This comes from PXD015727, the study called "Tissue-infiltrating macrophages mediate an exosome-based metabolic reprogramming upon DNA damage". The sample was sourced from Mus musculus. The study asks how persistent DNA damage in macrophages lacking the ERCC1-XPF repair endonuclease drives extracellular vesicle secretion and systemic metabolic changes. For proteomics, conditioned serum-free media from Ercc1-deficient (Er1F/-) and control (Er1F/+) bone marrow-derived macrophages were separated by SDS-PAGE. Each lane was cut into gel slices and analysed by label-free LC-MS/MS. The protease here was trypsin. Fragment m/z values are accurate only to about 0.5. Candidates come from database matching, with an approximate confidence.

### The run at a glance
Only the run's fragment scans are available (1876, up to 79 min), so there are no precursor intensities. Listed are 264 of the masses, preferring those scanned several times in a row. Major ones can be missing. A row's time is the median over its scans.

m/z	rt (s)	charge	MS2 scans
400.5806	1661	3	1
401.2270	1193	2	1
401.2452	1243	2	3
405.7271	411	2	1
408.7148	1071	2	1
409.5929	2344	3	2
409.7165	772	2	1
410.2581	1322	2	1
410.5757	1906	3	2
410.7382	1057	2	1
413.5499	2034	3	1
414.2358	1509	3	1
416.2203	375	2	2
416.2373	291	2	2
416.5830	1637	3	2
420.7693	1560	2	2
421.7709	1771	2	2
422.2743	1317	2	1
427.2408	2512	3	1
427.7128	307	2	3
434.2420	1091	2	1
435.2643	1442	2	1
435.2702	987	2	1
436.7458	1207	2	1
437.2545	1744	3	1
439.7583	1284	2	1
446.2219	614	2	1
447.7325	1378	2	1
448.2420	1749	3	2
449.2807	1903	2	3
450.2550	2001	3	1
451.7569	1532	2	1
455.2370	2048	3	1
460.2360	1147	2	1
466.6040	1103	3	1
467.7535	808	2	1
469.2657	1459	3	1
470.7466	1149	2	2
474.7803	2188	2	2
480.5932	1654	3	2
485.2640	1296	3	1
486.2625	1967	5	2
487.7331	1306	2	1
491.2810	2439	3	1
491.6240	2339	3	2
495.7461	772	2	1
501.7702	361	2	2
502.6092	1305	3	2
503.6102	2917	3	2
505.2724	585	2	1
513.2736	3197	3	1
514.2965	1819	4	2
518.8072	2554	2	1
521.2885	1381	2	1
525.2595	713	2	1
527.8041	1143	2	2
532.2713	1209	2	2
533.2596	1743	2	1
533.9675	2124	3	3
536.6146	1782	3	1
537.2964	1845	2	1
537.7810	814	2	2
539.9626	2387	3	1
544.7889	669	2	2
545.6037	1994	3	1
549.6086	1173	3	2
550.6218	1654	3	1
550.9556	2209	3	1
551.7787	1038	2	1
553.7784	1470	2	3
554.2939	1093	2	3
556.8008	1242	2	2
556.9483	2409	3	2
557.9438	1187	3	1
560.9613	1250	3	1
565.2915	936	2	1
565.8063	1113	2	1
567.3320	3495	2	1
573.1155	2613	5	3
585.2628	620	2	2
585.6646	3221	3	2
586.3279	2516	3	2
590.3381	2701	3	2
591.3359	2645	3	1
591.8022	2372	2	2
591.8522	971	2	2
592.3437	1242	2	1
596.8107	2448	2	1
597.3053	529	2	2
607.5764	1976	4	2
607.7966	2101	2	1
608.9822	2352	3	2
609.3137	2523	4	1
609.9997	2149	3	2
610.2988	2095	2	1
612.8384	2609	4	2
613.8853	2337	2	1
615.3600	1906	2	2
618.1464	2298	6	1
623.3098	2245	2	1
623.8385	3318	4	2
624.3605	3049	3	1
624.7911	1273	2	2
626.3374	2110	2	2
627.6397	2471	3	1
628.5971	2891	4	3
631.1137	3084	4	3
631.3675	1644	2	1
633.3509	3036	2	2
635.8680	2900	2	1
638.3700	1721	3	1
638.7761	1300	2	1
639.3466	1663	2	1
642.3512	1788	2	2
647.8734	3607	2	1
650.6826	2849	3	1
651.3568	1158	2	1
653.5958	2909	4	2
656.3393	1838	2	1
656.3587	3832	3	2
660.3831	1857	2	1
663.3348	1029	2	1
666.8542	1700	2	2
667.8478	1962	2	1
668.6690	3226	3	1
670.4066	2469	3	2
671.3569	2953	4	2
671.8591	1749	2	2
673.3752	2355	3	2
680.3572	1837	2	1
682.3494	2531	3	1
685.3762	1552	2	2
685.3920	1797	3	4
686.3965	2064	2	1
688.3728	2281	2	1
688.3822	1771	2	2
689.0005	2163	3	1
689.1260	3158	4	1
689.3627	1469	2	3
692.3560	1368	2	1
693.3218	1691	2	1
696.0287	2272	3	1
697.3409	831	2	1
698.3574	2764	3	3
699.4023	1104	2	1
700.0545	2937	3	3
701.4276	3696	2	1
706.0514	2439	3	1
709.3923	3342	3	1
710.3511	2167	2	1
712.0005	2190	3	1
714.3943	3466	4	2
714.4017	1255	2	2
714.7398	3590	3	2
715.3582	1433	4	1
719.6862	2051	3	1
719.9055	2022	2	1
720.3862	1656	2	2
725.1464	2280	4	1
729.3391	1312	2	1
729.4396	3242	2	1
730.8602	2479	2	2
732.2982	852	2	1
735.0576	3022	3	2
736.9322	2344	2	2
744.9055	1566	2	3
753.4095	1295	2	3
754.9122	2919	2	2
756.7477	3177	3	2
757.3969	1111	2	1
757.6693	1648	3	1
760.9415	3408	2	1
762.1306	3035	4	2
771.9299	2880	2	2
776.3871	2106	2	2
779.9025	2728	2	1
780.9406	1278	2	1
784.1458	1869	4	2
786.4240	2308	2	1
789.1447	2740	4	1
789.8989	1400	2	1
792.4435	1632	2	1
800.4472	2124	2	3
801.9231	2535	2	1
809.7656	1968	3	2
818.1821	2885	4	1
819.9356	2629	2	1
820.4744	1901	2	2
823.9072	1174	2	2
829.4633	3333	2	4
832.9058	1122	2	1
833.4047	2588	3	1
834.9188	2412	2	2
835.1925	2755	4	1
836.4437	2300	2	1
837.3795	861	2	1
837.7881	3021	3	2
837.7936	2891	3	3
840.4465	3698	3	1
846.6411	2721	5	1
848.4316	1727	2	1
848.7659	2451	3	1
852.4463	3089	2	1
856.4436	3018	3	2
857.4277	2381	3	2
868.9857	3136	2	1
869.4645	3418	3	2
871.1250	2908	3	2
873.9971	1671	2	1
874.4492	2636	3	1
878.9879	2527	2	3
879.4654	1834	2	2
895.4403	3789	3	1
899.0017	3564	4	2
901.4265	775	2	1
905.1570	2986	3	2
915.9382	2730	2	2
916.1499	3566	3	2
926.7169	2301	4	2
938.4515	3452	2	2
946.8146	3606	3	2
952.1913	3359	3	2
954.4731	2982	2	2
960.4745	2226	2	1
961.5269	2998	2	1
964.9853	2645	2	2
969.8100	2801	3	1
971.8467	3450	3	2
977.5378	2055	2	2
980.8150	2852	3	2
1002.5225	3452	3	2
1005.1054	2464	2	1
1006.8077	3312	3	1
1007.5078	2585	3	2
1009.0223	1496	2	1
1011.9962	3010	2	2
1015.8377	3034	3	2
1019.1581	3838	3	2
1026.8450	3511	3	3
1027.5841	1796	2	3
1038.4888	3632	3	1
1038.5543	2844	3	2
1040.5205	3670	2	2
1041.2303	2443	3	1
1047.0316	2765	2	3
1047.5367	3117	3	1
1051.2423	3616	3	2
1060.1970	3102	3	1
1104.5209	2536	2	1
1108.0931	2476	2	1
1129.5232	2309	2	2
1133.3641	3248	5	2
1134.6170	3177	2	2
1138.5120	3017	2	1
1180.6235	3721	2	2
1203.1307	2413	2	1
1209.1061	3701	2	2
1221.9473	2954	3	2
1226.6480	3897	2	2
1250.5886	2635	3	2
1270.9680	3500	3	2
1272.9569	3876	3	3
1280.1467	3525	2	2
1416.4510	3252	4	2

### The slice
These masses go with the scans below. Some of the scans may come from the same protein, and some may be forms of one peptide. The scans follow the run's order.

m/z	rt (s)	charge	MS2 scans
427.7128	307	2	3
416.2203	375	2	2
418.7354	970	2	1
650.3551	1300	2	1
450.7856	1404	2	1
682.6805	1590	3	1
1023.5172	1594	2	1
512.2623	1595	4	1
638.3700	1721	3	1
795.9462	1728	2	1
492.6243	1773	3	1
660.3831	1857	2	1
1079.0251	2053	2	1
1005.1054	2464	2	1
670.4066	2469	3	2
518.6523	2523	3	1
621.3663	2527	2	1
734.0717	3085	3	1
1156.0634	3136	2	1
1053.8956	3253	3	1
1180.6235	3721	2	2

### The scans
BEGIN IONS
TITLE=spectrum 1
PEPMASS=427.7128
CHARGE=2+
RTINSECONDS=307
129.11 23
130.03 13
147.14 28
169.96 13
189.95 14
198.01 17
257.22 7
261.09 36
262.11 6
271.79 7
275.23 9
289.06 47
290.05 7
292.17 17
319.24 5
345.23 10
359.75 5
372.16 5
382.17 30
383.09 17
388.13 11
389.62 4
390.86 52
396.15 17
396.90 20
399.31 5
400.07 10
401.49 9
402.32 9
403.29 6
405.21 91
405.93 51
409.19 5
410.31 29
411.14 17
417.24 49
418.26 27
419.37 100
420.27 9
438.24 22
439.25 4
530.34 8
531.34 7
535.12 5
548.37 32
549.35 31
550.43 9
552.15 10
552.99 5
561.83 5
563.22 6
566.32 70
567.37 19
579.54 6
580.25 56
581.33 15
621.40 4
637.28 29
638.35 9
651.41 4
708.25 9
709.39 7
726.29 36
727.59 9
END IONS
Fragment annotation: y1 at 147.14; y3 at 438.24; y4 at 566.32; y5 at 637.28; y5++ at 319.24; b3 at 289.06; b4 at 417.24; b6 at 708.25; y1-H2O at 129.11; y2-H2O at 292.17; b4-NH3 at 400.07; a3 at 261.09; y3 M+1 at 439.25; y4 M+1 at 567.37; y5 M+1 at 638.35
Interpretation: C[+57.0215]GAQKYK
Assignment confidence: leaning

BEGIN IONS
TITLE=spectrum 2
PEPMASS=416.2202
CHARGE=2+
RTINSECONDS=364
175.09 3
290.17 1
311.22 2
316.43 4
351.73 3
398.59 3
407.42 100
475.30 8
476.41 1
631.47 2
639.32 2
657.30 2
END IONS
Fragment annotation: y1 at 175.09; y2 at 290.17; y4 at 475.30; y6 at 631.47; y6++ at 316.43; y7++ at 351.73; b7 at 657.30; b7-H2O at 639.32; precursor-H2O++ at 407.42; y4 M+1 at 476.41
Interpretation: EAGVGKDR
Assignment confidence: confident
Source protein: Transaldolase (Taldo1, Q93092)

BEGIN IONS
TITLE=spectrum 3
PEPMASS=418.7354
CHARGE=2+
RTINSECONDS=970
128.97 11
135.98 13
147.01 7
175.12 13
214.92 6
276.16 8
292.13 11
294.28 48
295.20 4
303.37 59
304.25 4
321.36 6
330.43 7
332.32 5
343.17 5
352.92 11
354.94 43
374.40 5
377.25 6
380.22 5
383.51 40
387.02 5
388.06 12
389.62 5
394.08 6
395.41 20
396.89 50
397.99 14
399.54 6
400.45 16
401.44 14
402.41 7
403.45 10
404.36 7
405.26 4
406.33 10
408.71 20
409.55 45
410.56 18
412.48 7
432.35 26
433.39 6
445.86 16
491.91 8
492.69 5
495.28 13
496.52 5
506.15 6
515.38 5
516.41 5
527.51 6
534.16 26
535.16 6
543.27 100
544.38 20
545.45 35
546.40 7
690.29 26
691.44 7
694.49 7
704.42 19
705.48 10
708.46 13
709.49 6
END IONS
Fragment annotation: y1 at 175.12; y2 at 303.37; y3 at 432.35; y4 at 545.45; y5 at 708.46; y5++ at 354.94; y6++ at 383.51; b2 at 128.97; b3 at 292.13; b5 at 534.16; y4-H2O at 527.51; precursor-H2O++ at 409.55; imm(Y) at 135.98; y3 M+1 at 433.39; b5 M+1 at 535.16; y4 M+1 at 546.40; y5 M+1 at 709.49
Interpretation: AGYLEKR
Assignment confidence: confident
Source protein: Src kinase-associated phosphoprotein 2 (Skap2, Q3UND0)

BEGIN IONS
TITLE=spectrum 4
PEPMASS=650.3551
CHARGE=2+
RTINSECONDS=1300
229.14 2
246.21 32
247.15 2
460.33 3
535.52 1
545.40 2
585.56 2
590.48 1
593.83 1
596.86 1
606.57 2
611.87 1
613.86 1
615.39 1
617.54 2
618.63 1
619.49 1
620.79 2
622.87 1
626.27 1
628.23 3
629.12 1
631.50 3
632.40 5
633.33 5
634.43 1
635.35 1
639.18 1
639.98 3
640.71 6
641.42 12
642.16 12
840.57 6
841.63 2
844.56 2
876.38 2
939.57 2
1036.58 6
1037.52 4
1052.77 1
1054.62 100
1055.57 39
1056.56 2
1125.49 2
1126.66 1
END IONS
Fragment annotation: y2 at 246.21; y4 at 460.33; y8 at 876.38; y10++ at 545.40; b8 at 840.57; b9 at 939.57; b10 at 1054.62; b10-H2O at 1036.58; precursor-H2O++ at 641.42; precursor-NH3++ at 642.16; b8 M+1 at 841.63; b10 M+1 at 1055.57
Interpretation: IPGRVSTEVDAR
Assignment confidence: confident
Source protein: Transaldolase (Taldo1, Q93092)

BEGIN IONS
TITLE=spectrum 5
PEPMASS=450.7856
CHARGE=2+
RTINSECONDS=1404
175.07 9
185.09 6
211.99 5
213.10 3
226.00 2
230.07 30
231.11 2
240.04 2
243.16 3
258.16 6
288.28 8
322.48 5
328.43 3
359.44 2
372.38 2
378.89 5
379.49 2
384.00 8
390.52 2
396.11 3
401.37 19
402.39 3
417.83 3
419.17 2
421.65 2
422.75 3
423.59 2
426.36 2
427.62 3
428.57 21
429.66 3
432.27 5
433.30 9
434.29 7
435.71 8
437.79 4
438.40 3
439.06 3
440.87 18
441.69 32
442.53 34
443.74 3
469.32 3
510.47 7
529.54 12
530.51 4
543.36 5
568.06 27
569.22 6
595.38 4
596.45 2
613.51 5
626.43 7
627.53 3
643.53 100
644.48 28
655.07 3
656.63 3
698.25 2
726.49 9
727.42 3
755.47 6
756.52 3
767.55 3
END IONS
Fragment annotation: y1 at 175.07; y2 at 288.28; y3 at 401.37; y4 at 529.54; b2 at 243.16; b3 at 372.38; b5 at 613.51; b6 at 726.49; y6-NH3 at 755.47; b5-H2O at 595.38; precursor-H2O++ at 441.69; y3 M+1 at 402.39; y4 M+1 at 530.51; b6 M+1 at 727.42; y6-NH3 M+1 at 756.52
Interpretation: KNEKLLR
Assignment confidence: leaning
Alternatives: KENKLLR - doubtful
The order of two neighbouring residues is in doubt.
Source protein: Ral GTPase-activating protein subunit alpha-1 (Ralgapa1, Q6GYP7), if the peptide is right

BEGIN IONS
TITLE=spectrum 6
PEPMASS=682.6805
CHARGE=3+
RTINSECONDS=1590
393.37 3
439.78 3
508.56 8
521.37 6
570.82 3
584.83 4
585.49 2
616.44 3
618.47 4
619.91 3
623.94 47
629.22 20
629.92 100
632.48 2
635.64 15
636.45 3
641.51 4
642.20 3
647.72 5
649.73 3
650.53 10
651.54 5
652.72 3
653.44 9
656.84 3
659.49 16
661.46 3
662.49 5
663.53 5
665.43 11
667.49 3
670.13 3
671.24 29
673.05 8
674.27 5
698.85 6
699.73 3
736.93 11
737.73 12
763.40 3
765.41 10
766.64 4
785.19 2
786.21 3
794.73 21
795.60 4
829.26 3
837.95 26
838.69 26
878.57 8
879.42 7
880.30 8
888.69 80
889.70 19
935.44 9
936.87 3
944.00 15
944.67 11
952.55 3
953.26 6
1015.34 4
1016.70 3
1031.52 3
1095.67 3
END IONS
Fragment annotation: y3 at 393.37; y4 at 521.37; y5 at 650.53; y6 at 765.41; y7 at 878.57; y8++ at 508.56; y10++ at 629.22; y12++ at 736.93; y13++ at 794.73; y14++ at 837.95; y15++ at 888.69; y16++ at 952.55; y16+++ at 635.64; b7 at 661.46; b10 at 1031.52; b11++ at 584.83; b12++ at 641.51; b14++ at 763.40; y5 M+1 at 651.54
Interpretation: AAQTSDSEKIHLDEKAFR
Assignment confidence: confident
Source protein: Transaldolase (Taldo1, Q93092)

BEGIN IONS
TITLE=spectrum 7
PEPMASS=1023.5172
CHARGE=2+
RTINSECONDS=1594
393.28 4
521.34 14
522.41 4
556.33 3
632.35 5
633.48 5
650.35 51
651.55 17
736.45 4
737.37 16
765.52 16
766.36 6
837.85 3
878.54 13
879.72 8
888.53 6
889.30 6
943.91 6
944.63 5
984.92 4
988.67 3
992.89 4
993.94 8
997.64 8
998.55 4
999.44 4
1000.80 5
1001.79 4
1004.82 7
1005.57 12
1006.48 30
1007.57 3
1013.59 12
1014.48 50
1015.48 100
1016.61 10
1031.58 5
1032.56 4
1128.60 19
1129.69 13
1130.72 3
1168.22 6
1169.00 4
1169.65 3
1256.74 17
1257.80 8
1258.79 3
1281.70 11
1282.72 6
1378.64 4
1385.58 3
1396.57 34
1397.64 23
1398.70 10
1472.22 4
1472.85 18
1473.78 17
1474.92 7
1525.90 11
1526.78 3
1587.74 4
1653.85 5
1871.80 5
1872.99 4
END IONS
The same neutral mass as scan 6, at another charge and at about the same time. The peaks in common include scan 6's y3, y4, y5, y6, y7, y12++, y14++ and y15++.
Fragment annotation: y3 at 393.28; y4 at 521.34; y5 at 650.35; y6 at 765.52; y7 at 878.54; y8 at 1015.48; y9 at 1128.60; y10 at 1256.74; y12 at 1472.85; y12++ at 737.37; y13 at 1587.74; y14++ at 837.85; y15++ at 888.53; b10 at 1031.58; b12 at 1281.70; b13 at 1396.57; b14 at 1525.90; b15 at 1653.85; b17 at 1871.80; y5-H2O at 632.35; y8-H2O at 997.64; b6-H2O at 556.33; b10-H2O at 1013.59; b13-H2O at 1378.64; precursor-H2O++ at 1014.48; y4 M+1 at 522.41; y5 M+1 at 651.55; y6 M+1 at 766.36; y7 M+1 at 879.72; y8 M+1 at 1016.61; b10 M+1 at 1032.56; y9 M+1 at 1129.69; y10 M+1 at 1257.80; b12 M+1 at 1282.72; b13 M+1 at 1397.64; y12 M+1 at 1473.78; b14 M+1 at 1526.78; b17 M+1 at 1872.99
Interpretation: AAQTSDSEKIHLDEKAFR
Assignment confidence: confident
Source protein: Transaldolase (Taldo1, Q93092)

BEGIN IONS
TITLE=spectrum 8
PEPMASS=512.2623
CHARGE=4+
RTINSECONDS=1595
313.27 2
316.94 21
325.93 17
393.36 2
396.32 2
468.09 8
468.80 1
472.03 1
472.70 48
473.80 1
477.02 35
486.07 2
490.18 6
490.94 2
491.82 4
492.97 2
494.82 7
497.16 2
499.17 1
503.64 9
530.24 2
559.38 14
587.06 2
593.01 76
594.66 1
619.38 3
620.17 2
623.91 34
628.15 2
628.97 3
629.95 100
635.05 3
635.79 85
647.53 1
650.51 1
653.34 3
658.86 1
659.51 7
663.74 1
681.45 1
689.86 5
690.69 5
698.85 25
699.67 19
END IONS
Same neutral mass as scan 6, at another charge and at about the same time. Shared peaks include scan 6's y3, y10++ and y16+++.
Fragment annotation: y3 at 393.36; y5++ at 325.93; y10++ at 628.97; y14+++ at 559.38; y15+++ at 593.01; y16+++ at 635.79; b13++ at 698.85
Interpretation: AAQTSDSEKIHLDEKAFR
Assignment confidence: confident
Source protein: Transaldolase (Taldo1, Q93092)

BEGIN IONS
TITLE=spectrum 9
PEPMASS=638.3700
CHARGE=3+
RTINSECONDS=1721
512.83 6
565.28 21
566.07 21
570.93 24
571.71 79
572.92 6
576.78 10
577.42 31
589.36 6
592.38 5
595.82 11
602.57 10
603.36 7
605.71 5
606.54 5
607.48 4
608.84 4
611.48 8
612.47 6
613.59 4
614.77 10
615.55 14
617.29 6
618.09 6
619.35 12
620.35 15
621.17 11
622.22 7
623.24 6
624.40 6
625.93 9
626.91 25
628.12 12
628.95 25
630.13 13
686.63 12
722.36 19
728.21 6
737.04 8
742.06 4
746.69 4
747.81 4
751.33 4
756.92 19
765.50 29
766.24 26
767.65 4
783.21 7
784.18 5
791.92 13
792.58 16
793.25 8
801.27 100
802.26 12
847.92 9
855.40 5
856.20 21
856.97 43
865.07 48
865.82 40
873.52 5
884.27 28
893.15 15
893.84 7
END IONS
Fragment annotation: y10++ at 571.71; y14++ at 801.27; y16++ at 893.15; b14++ or y14-H2O++ at 791.92; b16++ or y16-H2O++ at 884.27
Interpretation: QIAVM[+15.9949]RGQILNLTQALK
Assignment confidence: doubtful
Source protein: Phosphatidylinositol 4-kinase type 2-alpha (Pi4k2a, Q2TBE6), if the peptide is right

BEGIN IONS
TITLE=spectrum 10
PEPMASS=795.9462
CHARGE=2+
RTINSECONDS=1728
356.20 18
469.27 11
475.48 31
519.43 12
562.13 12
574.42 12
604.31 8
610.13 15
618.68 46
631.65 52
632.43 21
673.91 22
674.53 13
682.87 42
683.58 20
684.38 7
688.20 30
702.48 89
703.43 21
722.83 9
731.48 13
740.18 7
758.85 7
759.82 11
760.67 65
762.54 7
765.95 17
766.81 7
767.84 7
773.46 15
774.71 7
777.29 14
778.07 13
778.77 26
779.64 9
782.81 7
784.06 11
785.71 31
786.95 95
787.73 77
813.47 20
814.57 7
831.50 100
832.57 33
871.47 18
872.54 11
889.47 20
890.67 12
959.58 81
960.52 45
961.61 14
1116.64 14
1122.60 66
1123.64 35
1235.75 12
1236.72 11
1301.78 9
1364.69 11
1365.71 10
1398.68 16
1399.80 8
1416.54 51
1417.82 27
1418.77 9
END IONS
Fragment annotation: y4 at 475.48; y5 at 574.42; y6 at 631.65; y7 at 702.48; y8 at 831.50; y9 at 959.58; y10 at 1122.60; y10++ at 562.13; y11 at 1235.75; y11++ at 618.68; y12 at 1364.69; y12++ at 682.87; b3 at 356.20; b4 at 469.27; b6 at 760.67; b7 at 889.47; b10 at 1116.64; b12 at 1301.78; y8-H2O at 813.47; b7-H2O at 871.47; b13-H2O at 1398.68; a5 at 604.31; precursor-H2O++ at 786.95; y7 M+1 at 703.43; y8 M+1 at 832.57; y10 M+1 at 1123.64; y11 M+1 at 1236.72; y12 M+1 at 1365.71
Interpretation: LIELYKEAGVGKDR
Assignment confidence: confident
Source protein: Transaldolase (Taldo1, Q93092)

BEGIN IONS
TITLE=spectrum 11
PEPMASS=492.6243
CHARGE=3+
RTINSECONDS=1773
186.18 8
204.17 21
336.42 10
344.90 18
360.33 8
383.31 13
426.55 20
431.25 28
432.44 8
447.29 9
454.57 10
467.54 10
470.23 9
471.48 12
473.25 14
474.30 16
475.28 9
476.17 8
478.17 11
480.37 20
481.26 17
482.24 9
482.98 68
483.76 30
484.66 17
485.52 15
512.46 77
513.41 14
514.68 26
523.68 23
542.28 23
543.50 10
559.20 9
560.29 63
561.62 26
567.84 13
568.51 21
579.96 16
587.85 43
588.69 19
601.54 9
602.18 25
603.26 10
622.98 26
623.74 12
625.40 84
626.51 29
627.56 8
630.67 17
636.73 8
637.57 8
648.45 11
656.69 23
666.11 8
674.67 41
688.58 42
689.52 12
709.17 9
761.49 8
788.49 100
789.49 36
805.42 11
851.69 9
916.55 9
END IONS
Fragment annotation: y2 at 204.17; y4 at 360.33; y5 at 431.25; y6 at 560.29; y7 at 688.58; y7++ at 344.90; y8++ at 426.55; y9++ at 482.98; b3 at 383.31; b4 at 512.46; b5 at 625.40; b6 at 788.49; b7 at 916.55; y2-H2O at 186.18; y5 M+1 at 432.44; b4 M+1 at 513.41; b5 M+1 at 626.51; y7 M+1 at 689.52; b6 M+1 at 789.49
Interpretation: RLIELYKEAGVGK
Assignment confidence: confident
Source protein: Transaldolase (Taldo1, Q93092)

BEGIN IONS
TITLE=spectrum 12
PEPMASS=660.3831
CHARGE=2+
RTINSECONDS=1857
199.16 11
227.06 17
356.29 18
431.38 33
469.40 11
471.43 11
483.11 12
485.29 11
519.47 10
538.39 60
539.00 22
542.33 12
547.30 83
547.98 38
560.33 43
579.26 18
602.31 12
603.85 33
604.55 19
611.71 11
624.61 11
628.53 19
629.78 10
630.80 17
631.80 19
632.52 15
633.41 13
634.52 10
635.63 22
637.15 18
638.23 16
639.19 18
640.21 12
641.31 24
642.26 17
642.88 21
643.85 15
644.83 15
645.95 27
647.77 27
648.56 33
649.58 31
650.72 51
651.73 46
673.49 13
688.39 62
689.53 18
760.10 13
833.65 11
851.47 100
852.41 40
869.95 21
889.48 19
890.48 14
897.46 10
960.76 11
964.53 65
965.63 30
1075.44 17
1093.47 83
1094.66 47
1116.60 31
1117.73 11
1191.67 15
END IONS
Relative to scan 11, this peptide measures about 156.10 Da lighter. Recurring here: that scan's y5, y6 and y7. Moved by the same mass: scan 11's b3 to 227.06 (b2 here), b4 to 356.29 (b3 here), b5 to 469.40 (b4 here).
Fragment annotation: y5 at 431.38; y6 at 560.33; y7 at 688.39; y8 at 851.47; y9 at 964.53; y10 at 1093.47; y10++ at 547.30; y11++ at 603.85; b2 at 227.06; b3 at 356.29; b4 at 469.40; b7 at 889.48; b10 at 1116.60; y6-H2O at 542.33; a2 at 199.16; y7 M+1 at 689.53; y8 M+1 at 852.41; b7 M+1 at 890.48; y9 M+1 at 965.63; y10 M+1 at 1094.66; b10 M+1 at 1117.73
Interpretation: LIELYKEAGVGK
Assignment confidence: confident
Source protein: Transaldolase (Taldo1, Q93092)

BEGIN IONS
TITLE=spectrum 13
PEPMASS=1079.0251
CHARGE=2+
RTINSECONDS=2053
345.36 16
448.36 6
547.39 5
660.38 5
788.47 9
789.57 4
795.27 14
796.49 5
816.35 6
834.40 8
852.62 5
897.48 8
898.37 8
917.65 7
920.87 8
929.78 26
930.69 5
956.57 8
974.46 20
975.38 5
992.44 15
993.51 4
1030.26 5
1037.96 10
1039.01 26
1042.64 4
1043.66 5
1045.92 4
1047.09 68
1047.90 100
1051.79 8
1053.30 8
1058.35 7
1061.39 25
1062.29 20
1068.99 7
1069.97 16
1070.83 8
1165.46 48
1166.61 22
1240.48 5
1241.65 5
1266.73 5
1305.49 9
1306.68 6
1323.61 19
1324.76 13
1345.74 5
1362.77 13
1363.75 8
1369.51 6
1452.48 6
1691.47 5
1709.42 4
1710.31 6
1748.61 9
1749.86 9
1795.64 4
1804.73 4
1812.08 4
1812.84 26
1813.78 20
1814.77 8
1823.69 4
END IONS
Fragment annotation: y3 at 345.36; y5 at 547.39; y6 at 660.38; y7 at 788.47; y8 at 917.65; y12 at 1362.77; y16++ at 929.78; b6 at 795.27; b10 at 1240.48; b11 at 1369.51; b15 at 1812.84; y12-NH3 at 1345.74; b8-NH3 at 1053.30; a8 at 1042.64; precursor-H2O++ at 1069.97; y7 M+1 at 789.57; b10 M+1 at 1241.65; y12 M+1 at 1363.75; b15 M+1 at 1813.78
Interpretation: WLHNEDQM[+15.9949]AVEKLSDGIR
Assignment confidence: confident
Source protein: Transaldolase (Taldo1, Q93092)

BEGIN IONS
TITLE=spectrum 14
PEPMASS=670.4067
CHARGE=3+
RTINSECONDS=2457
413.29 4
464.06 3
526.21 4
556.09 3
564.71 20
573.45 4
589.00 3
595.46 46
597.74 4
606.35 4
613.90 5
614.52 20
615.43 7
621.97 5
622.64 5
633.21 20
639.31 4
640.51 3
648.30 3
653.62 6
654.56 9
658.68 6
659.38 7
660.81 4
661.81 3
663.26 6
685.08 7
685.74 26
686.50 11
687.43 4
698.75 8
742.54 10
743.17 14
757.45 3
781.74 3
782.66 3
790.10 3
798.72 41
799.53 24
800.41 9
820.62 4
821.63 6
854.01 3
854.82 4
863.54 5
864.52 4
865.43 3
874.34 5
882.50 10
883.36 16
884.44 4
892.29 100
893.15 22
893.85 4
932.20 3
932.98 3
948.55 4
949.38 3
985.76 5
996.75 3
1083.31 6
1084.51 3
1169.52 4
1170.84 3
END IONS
Fragment annotation: y6 at 614.52; y8 at 798.72; y9++ at 464.06; y11++ at 564.71; y14++ at 742.54; y16++ at 863.54; y17++ at 892.29; y17+++ at 595.46; b4 at 413.29; b6 at 639.31; b15++ at 782.66; b18++ at 932.20; y13++ or y7 at 685.74; b8 or b17++ at 882.50; y6 M+1 at 615.43; y8 M+1 at 799.53
Interpretation: LLGELLKDNSKLAPALSVK
Assignment confidence: confident
Source protein: Transaldolase (Taldo1, Q93092)

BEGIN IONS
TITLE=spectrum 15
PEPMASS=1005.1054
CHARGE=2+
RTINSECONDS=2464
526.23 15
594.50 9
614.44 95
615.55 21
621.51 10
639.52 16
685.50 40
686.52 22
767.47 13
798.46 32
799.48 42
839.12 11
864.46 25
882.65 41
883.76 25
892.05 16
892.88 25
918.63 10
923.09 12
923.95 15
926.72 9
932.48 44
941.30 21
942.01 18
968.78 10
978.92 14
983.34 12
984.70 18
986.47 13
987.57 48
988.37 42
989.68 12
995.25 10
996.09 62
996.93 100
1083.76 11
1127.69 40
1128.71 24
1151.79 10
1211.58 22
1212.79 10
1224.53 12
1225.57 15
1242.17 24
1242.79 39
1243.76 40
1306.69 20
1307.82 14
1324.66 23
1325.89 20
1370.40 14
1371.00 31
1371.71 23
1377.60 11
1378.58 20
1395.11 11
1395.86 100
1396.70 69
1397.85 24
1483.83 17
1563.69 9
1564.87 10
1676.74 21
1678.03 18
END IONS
The same neutral mass as scan 14, in a different charge state and at about the same time. Recurring here: scan 14's b6, y6, y8 and y17++.
Fragment annotation: y6 at 614.44; y7 at 685.50; y8 at 798.46; y9 at 926.72; y11 at 1127.69; y12 at 1242.79; y13 at 1371.00; y14 at 1483.83; y15++ at 799.48; y17++ at 892.05; b5 at 526.23; b6 at 639.52; b7 at 767.47; b8 at 882.65; b10 at 1083.76; b11 at 1211.58; b12 at 1324.66; b13 at 1395.86; b6-H2O at 621.51; b8-H2O at 864.46; b12-H2O at 1306.69; precursor-H2O++ at 996.09; y6 M+1 at 615.55; y7 M+1 at 686.52; b8 M+1 at 883.76; y11 M+1 at 1128.71; b13 M+1 at 1396.70
Interpretation: LLGELLKDNSKLAPALSVK
Assignment confidence: confident
Source protein: Transaldolase (Taldo1, Q93092)

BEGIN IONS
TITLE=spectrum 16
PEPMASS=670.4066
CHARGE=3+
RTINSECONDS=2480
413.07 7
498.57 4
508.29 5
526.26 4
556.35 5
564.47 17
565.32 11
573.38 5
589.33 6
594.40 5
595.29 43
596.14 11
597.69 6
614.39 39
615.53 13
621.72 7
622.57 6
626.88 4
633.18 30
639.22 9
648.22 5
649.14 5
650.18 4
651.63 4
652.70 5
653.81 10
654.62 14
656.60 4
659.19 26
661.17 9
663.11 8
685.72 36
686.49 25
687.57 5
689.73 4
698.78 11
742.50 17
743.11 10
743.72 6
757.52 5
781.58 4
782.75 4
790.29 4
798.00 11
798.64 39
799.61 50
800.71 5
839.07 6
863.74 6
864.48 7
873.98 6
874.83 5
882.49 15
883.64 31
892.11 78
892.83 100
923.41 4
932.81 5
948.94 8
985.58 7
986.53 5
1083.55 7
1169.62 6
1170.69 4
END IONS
The same precursor as scan 14 and at about the same time. Recurring here: scan 14's b6, y6, y8, y11++, y14++, y16++, y17++ and y17+++.
Fragment annotation: y6 at 614.39; y8 at 798.64; y11++ at 564.47; y14++ at 742.50; y16++ at 863.74; y17++ at 892.11; y17+++ at 595.29; y18++ at 948.94; y18+++ at 633.18; b5 at 526.26; b6 at 639.22; b10 at 1083.55; b12++ at 663.11; b13++ at 698.78; b16++ at 839.07; b5-H2O at 508.29; b8-H2O at 864.48; b12-H2O++ at 653.81; y13++ or y7 at 685.72; b8 or b17++ at 882.49; y6 M+1 at 615.53
Interpretation: LLGELLKDNSKLAPALSVK
Assignment confidence: confident
Source protein: Transaldolase (Taldo1, Q93092)

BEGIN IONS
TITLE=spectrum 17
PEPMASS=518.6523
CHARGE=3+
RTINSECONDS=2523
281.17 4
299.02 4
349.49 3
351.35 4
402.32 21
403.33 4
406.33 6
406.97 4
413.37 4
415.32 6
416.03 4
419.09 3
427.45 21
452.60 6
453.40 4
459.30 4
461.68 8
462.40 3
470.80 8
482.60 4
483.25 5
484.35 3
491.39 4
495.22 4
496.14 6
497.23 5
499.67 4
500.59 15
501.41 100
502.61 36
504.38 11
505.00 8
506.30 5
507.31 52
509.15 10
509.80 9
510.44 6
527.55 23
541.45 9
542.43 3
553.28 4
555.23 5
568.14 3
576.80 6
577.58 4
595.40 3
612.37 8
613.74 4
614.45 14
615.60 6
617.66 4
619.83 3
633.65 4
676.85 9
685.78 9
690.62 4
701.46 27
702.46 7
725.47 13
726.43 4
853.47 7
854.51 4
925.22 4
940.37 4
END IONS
Fragment annotation: y3 at 402.32; y4 at 501.41; y5 at 614.45; y6 at 701.46; y7++ at 415.32; y9++ at 500.59; y12++ at 685.78; b6 at 612.37; b7 at 725.47; b8 at 853.47; b8++ at 427.45; b9++ at 470.80; b10++ at 527.55; b6-NH3 at 595.40; y3 M+1 at 403.33; y5 M+1 at 615.60; y6 M+1 at 702.46; b7 M+1 at 726.43; b8 M+1 at 854.51
Interpretation: LAKIEGLQSLVNLR
Assignment confidence: confident
Source protein: Protein phosphatase 1 regulatory subunit 7 (Ppp1r7, Q3UM45)

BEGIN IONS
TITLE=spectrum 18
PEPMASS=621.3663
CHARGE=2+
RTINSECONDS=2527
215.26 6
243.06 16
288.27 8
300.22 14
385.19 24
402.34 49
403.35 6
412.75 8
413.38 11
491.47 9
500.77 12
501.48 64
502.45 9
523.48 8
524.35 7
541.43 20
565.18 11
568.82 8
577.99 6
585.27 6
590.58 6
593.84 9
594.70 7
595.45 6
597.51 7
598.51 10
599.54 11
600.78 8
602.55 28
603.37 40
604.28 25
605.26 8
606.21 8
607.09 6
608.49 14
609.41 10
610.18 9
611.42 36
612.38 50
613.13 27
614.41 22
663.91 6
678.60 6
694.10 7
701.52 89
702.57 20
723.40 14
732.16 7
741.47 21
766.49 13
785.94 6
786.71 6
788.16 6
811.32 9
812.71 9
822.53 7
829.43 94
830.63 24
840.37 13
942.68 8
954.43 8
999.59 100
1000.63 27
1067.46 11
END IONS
Relative to scan 17, this peptide measures about 312.22 Da lighter. The peaks in common include that scan's y3, y4, y5 and y6. Shifted by that mass: that scan's b6 to 300.22 (b3 here), b7 to 413.38 (b4 here), b8 to 541.43 (b5 here).
Fragment annotation: y2 at 288.27; y3 at 402.34; y4 at 501.48; y5 at 614.41; y6 at 701.52; y7 at 829.43; y8 at 942.68; y9 at 999.59; y10++ at 565.18; b2 at 243.06; b3 at 300.22; b4 at 413.38; b5 at 541.43; b7 at 741.47; b8 at 840.37; b9 at 954.43; b10 at 1067.46; y5-NH3 at 597.51; b5-H2O at 523.48; b6-NH3 at 611.42; b7-H2O at 723.40; b8-H2O at 822.53; a2 at 215.26; y3-NH3 or a4 at 385.19; precursor-H2O++ at 612.38; y3 M+1 at 403.35; y4 M+1 at 502.45; y6 M+1 at 702.57; y7 M+1 at 830.63; y9 M+1 at 1000.63
Interpretation: IEGLQSLVNLR
Assignment confidence: confident
Source protein: Protein phosphatase 1 regulatory subunit 7 (Ppp1r7, Q3UM45)

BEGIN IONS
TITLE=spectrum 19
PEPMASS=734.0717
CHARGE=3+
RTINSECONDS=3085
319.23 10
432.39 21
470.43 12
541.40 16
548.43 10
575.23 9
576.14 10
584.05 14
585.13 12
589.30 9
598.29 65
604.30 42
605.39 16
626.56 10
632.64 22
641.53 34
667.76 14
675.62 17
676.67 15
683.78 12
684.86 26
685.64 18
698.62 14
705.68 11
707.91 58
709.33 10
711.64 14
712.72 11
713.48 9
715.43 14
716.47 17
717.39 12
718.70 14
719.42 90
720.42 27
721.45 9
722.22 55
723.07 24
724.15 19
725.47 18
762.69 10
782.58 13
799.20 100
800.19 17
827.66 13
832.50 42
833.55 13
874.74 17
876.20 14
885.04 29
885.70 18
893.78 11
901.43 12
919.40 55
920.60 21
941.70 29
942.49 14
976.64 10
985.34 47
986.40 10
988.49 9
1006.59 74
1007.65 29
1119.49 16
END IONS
Fragment annotation: y3 at 319.23; y4 at 432.39; y6 at 604.30; y7 at 719.42; y8 at 832.50; y9 at 919.40; y10 at 1006.59; y11 at 1119.49; b4 at 470.43; b6 at 711.64; b7 at 782.58; b10++ at 541.40; b12++ at 641.53; b15++ at 799.20; b16++ at 827.66; b17++ at 885.04; b18++ at 941.70; b19++ at 985.34; b5 or b11++ at 598.29; y6 M+1 at 605.39; y7 M+1 at 720.42; y8 M+1 at 833.55; y10 M+1 at 1007.65
Interpretation: RAIEKLAVEALSSLDGDLSGR
Assignment confidence: confident
Source protein: Creatine kinase B-type (Ckb, Q04447)

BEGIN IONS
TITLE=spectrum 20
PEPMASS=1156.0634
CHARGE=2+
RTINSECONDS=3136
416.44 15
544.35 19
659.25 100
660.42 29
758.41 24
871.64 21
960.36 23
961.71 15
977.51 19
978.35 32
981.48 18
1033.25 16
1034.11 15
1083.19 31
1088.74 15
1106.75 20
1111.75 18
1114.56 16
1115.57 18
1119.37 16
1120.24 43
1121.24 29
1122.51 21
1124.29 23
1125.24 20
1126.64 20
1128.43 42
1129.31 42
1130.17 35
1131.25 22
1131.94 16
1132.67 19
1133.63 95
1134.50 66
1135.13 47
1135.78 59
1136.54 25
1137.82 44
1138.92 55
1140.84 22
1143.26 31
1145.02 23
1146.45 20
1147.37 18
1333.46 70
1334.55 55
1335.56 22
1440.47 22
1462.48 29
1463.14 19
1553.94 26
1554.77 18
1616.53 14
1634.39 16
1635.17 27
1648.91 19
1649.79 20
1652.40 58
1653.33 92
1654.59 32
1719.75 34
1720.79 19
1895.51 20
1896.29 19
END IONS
Fragment annotation: y5 at 544.35; y6 at 659.25; y7 at 758.41; y10 at 1129.31; y12 at 1333.46; y13 at 1462.48; y15 at 1719.75; y17++ at 981.48; b8 at 978.35; b12 at 1440.47; b14 at 1652.40; b16 at 1895.51; b8-H2O at 960.36; y6 M+1 at 660.42; y10 M+1 at 1130.17; y12 M+1 at 1334.55; y15 M+1 at 1720.79
Interpretation: TTFLEAWEGM[+15.9949]EELVDQGLVK
Assignment confidence: confident
Source protein: Aldose reductase-related protein 2 (Akr1b8, P45377)

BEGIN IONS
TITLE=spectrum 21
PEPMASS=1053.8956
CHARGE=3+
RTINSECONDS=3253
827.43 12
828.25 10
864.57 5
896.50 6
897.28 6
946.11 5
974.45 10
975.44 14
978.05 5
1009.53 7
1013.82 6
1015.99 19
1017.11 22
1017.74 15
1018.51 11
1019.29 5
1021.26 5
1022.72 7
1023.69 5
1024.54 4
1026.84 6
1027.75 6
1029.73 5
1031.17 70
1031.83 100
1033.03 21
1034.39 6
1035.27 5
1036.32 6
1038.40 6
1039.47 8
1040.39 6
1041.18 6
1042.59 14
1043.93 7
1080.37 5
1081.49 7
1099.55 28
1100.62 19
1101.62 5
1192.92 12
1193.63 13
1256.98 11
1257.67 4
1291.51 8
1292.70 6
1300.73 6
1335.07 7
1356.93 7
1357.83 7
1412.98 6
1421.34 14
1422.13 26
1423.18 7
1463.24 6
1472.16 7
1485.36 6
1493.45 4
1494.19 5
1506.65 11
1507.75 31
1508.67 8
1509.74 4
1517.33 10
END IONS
Fragment annotation: y10 at 1099.55; y15++ at 827.43; b8 at 1009.53; b12 at 1506.65; b14++ at 896.50; b15++ at 946.11; b16++ at 974.45; b17++ at 1031.17; b20++ at 1192.92; b21++ at 1256.98; b24++ at 1421.34; b26++ at 1507.75; y10 M+1 at 1100.62
Interpretation: DITYFIQQLLRDREVGIPPEQSLETAK
Assignment confidence: confident
Source protein: Actin-related protein 3 (Actr3, Q99JY9)

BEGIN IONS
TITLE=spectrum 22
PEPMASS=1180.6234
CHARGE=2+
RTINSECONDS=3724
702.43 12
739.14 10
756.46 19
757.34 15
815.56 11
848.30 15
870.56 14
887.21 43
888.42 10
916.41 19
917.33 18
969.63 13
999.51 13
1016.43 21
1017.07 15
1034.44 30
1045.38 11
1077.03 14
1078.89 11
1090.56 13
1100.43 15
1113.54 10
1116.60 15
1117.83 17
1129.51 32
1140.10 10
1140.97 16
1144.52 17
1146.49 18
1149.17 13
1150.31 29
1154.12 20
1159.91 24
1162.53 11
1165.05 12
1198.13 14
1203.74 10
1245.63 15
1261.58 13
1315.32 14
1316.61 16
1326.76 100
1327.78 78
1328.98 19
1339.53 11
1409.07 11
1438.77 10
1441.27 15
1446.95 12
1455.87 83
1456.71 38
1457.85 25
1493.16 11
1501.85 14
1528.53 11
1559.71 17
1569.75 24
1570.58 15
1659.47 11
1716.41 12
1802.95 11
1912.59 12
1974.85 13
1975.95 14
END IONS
Fragment annotation: y6 at 702.43; y7 at 815.56; y8 at 916.41; y10 at 1116.60; y12 at 1326.76; y13 at 1455.87; y16 at 1802.95; b9 at 1034.44; y13-NH3 at 1438.77; b9-H2O at 1016.43; b10-H2O at 1113.54; y12 M+1 at 1327.78; y13 M+1 at 1456.71
Interpretation: SVNQESFIEPLAETITDVLVR
Assignment confidence: fairly confident
Source protein: Induced myeloid leukemia cell differentiation protein Mcl-1 homolog (Mcl1, P97287)

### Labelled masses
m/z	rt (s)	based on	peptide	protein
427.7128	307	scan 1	C[+57.0215]GAQKYK (uncertain)	-
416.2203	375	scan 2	EAGVGKDR	Taldo1
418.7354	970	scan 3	AGYLEKR	Skap2
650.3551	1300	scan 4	IPGRVSTEVDAR	Taldo1
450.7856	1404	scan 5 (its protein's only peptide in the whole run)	KNEKLLR (uncertain)	Ralgapa1, if the peptide is right (rests on one peptide)
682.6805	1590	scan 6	AAQTSDSEKIHLDEKAFR	Taldo1
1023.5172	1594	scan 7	AAQTSDSEKIHLDEKAFR	Taldo1
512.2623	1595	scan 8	AAQTSDSEKIHLDEKAFR	Taldo1
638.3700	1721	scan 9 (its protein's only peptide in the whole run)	QIAVM[+15.9949]RGQILNLTQALK (only a guess)	Pi4k2a, if the peptide is right (rests on one peptide)
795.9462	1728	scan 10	LIELYKEAGVGKDR	Taldo1
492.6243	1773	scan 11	RLIELYKEAGVGK	Taldo1
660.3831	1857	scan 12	LIELYKEAGVGK	Taldo1
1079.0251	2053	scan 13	WLHNEDQM[+15.9949]AVEKLSDGIR	Taldo1
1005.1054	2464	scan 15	LLGELLKDNSKLAPALSVK	Taldo1
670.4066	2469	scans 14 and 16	LLGELLKDNSKLAPALSVK	Taldo1
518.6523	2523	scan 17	LAKIEGLQSLVNLR	Ppp1r7
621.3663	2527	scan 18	IEGLQSLVNLR	Ppp1r7
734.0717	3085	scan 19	RAIEKLAVEALSSLDGDLSGR	Ckb
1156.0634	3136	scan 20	TTFLEAWEGM[+15.9949]EELVDQGLVK	Akr1b8
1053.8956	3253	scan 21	DITYFIQQLLRDREVGIPPEQSLETAK	Actr3
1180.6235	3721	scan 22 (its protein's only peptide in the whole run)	SVNQESFIEPLAETITDVLVR	Mcl1 (rests on one peptide)

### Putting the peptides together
- Scans 2, 4, 6, 7, 8, 10, 11, 12, 13, 14, 15 and 16: 8 peptides of Transaldolase (Taldo1, Q93092). These scans cover residues 99-110, 124-138 and 259-313 of its 337 residues.
- Scans 17 and 18: 2 peptides of Protein phosphatase 1 regulatory subunit 7 (Ppp1r7, Q3UM45). These scans cover residues 243-256 of its 361 residues.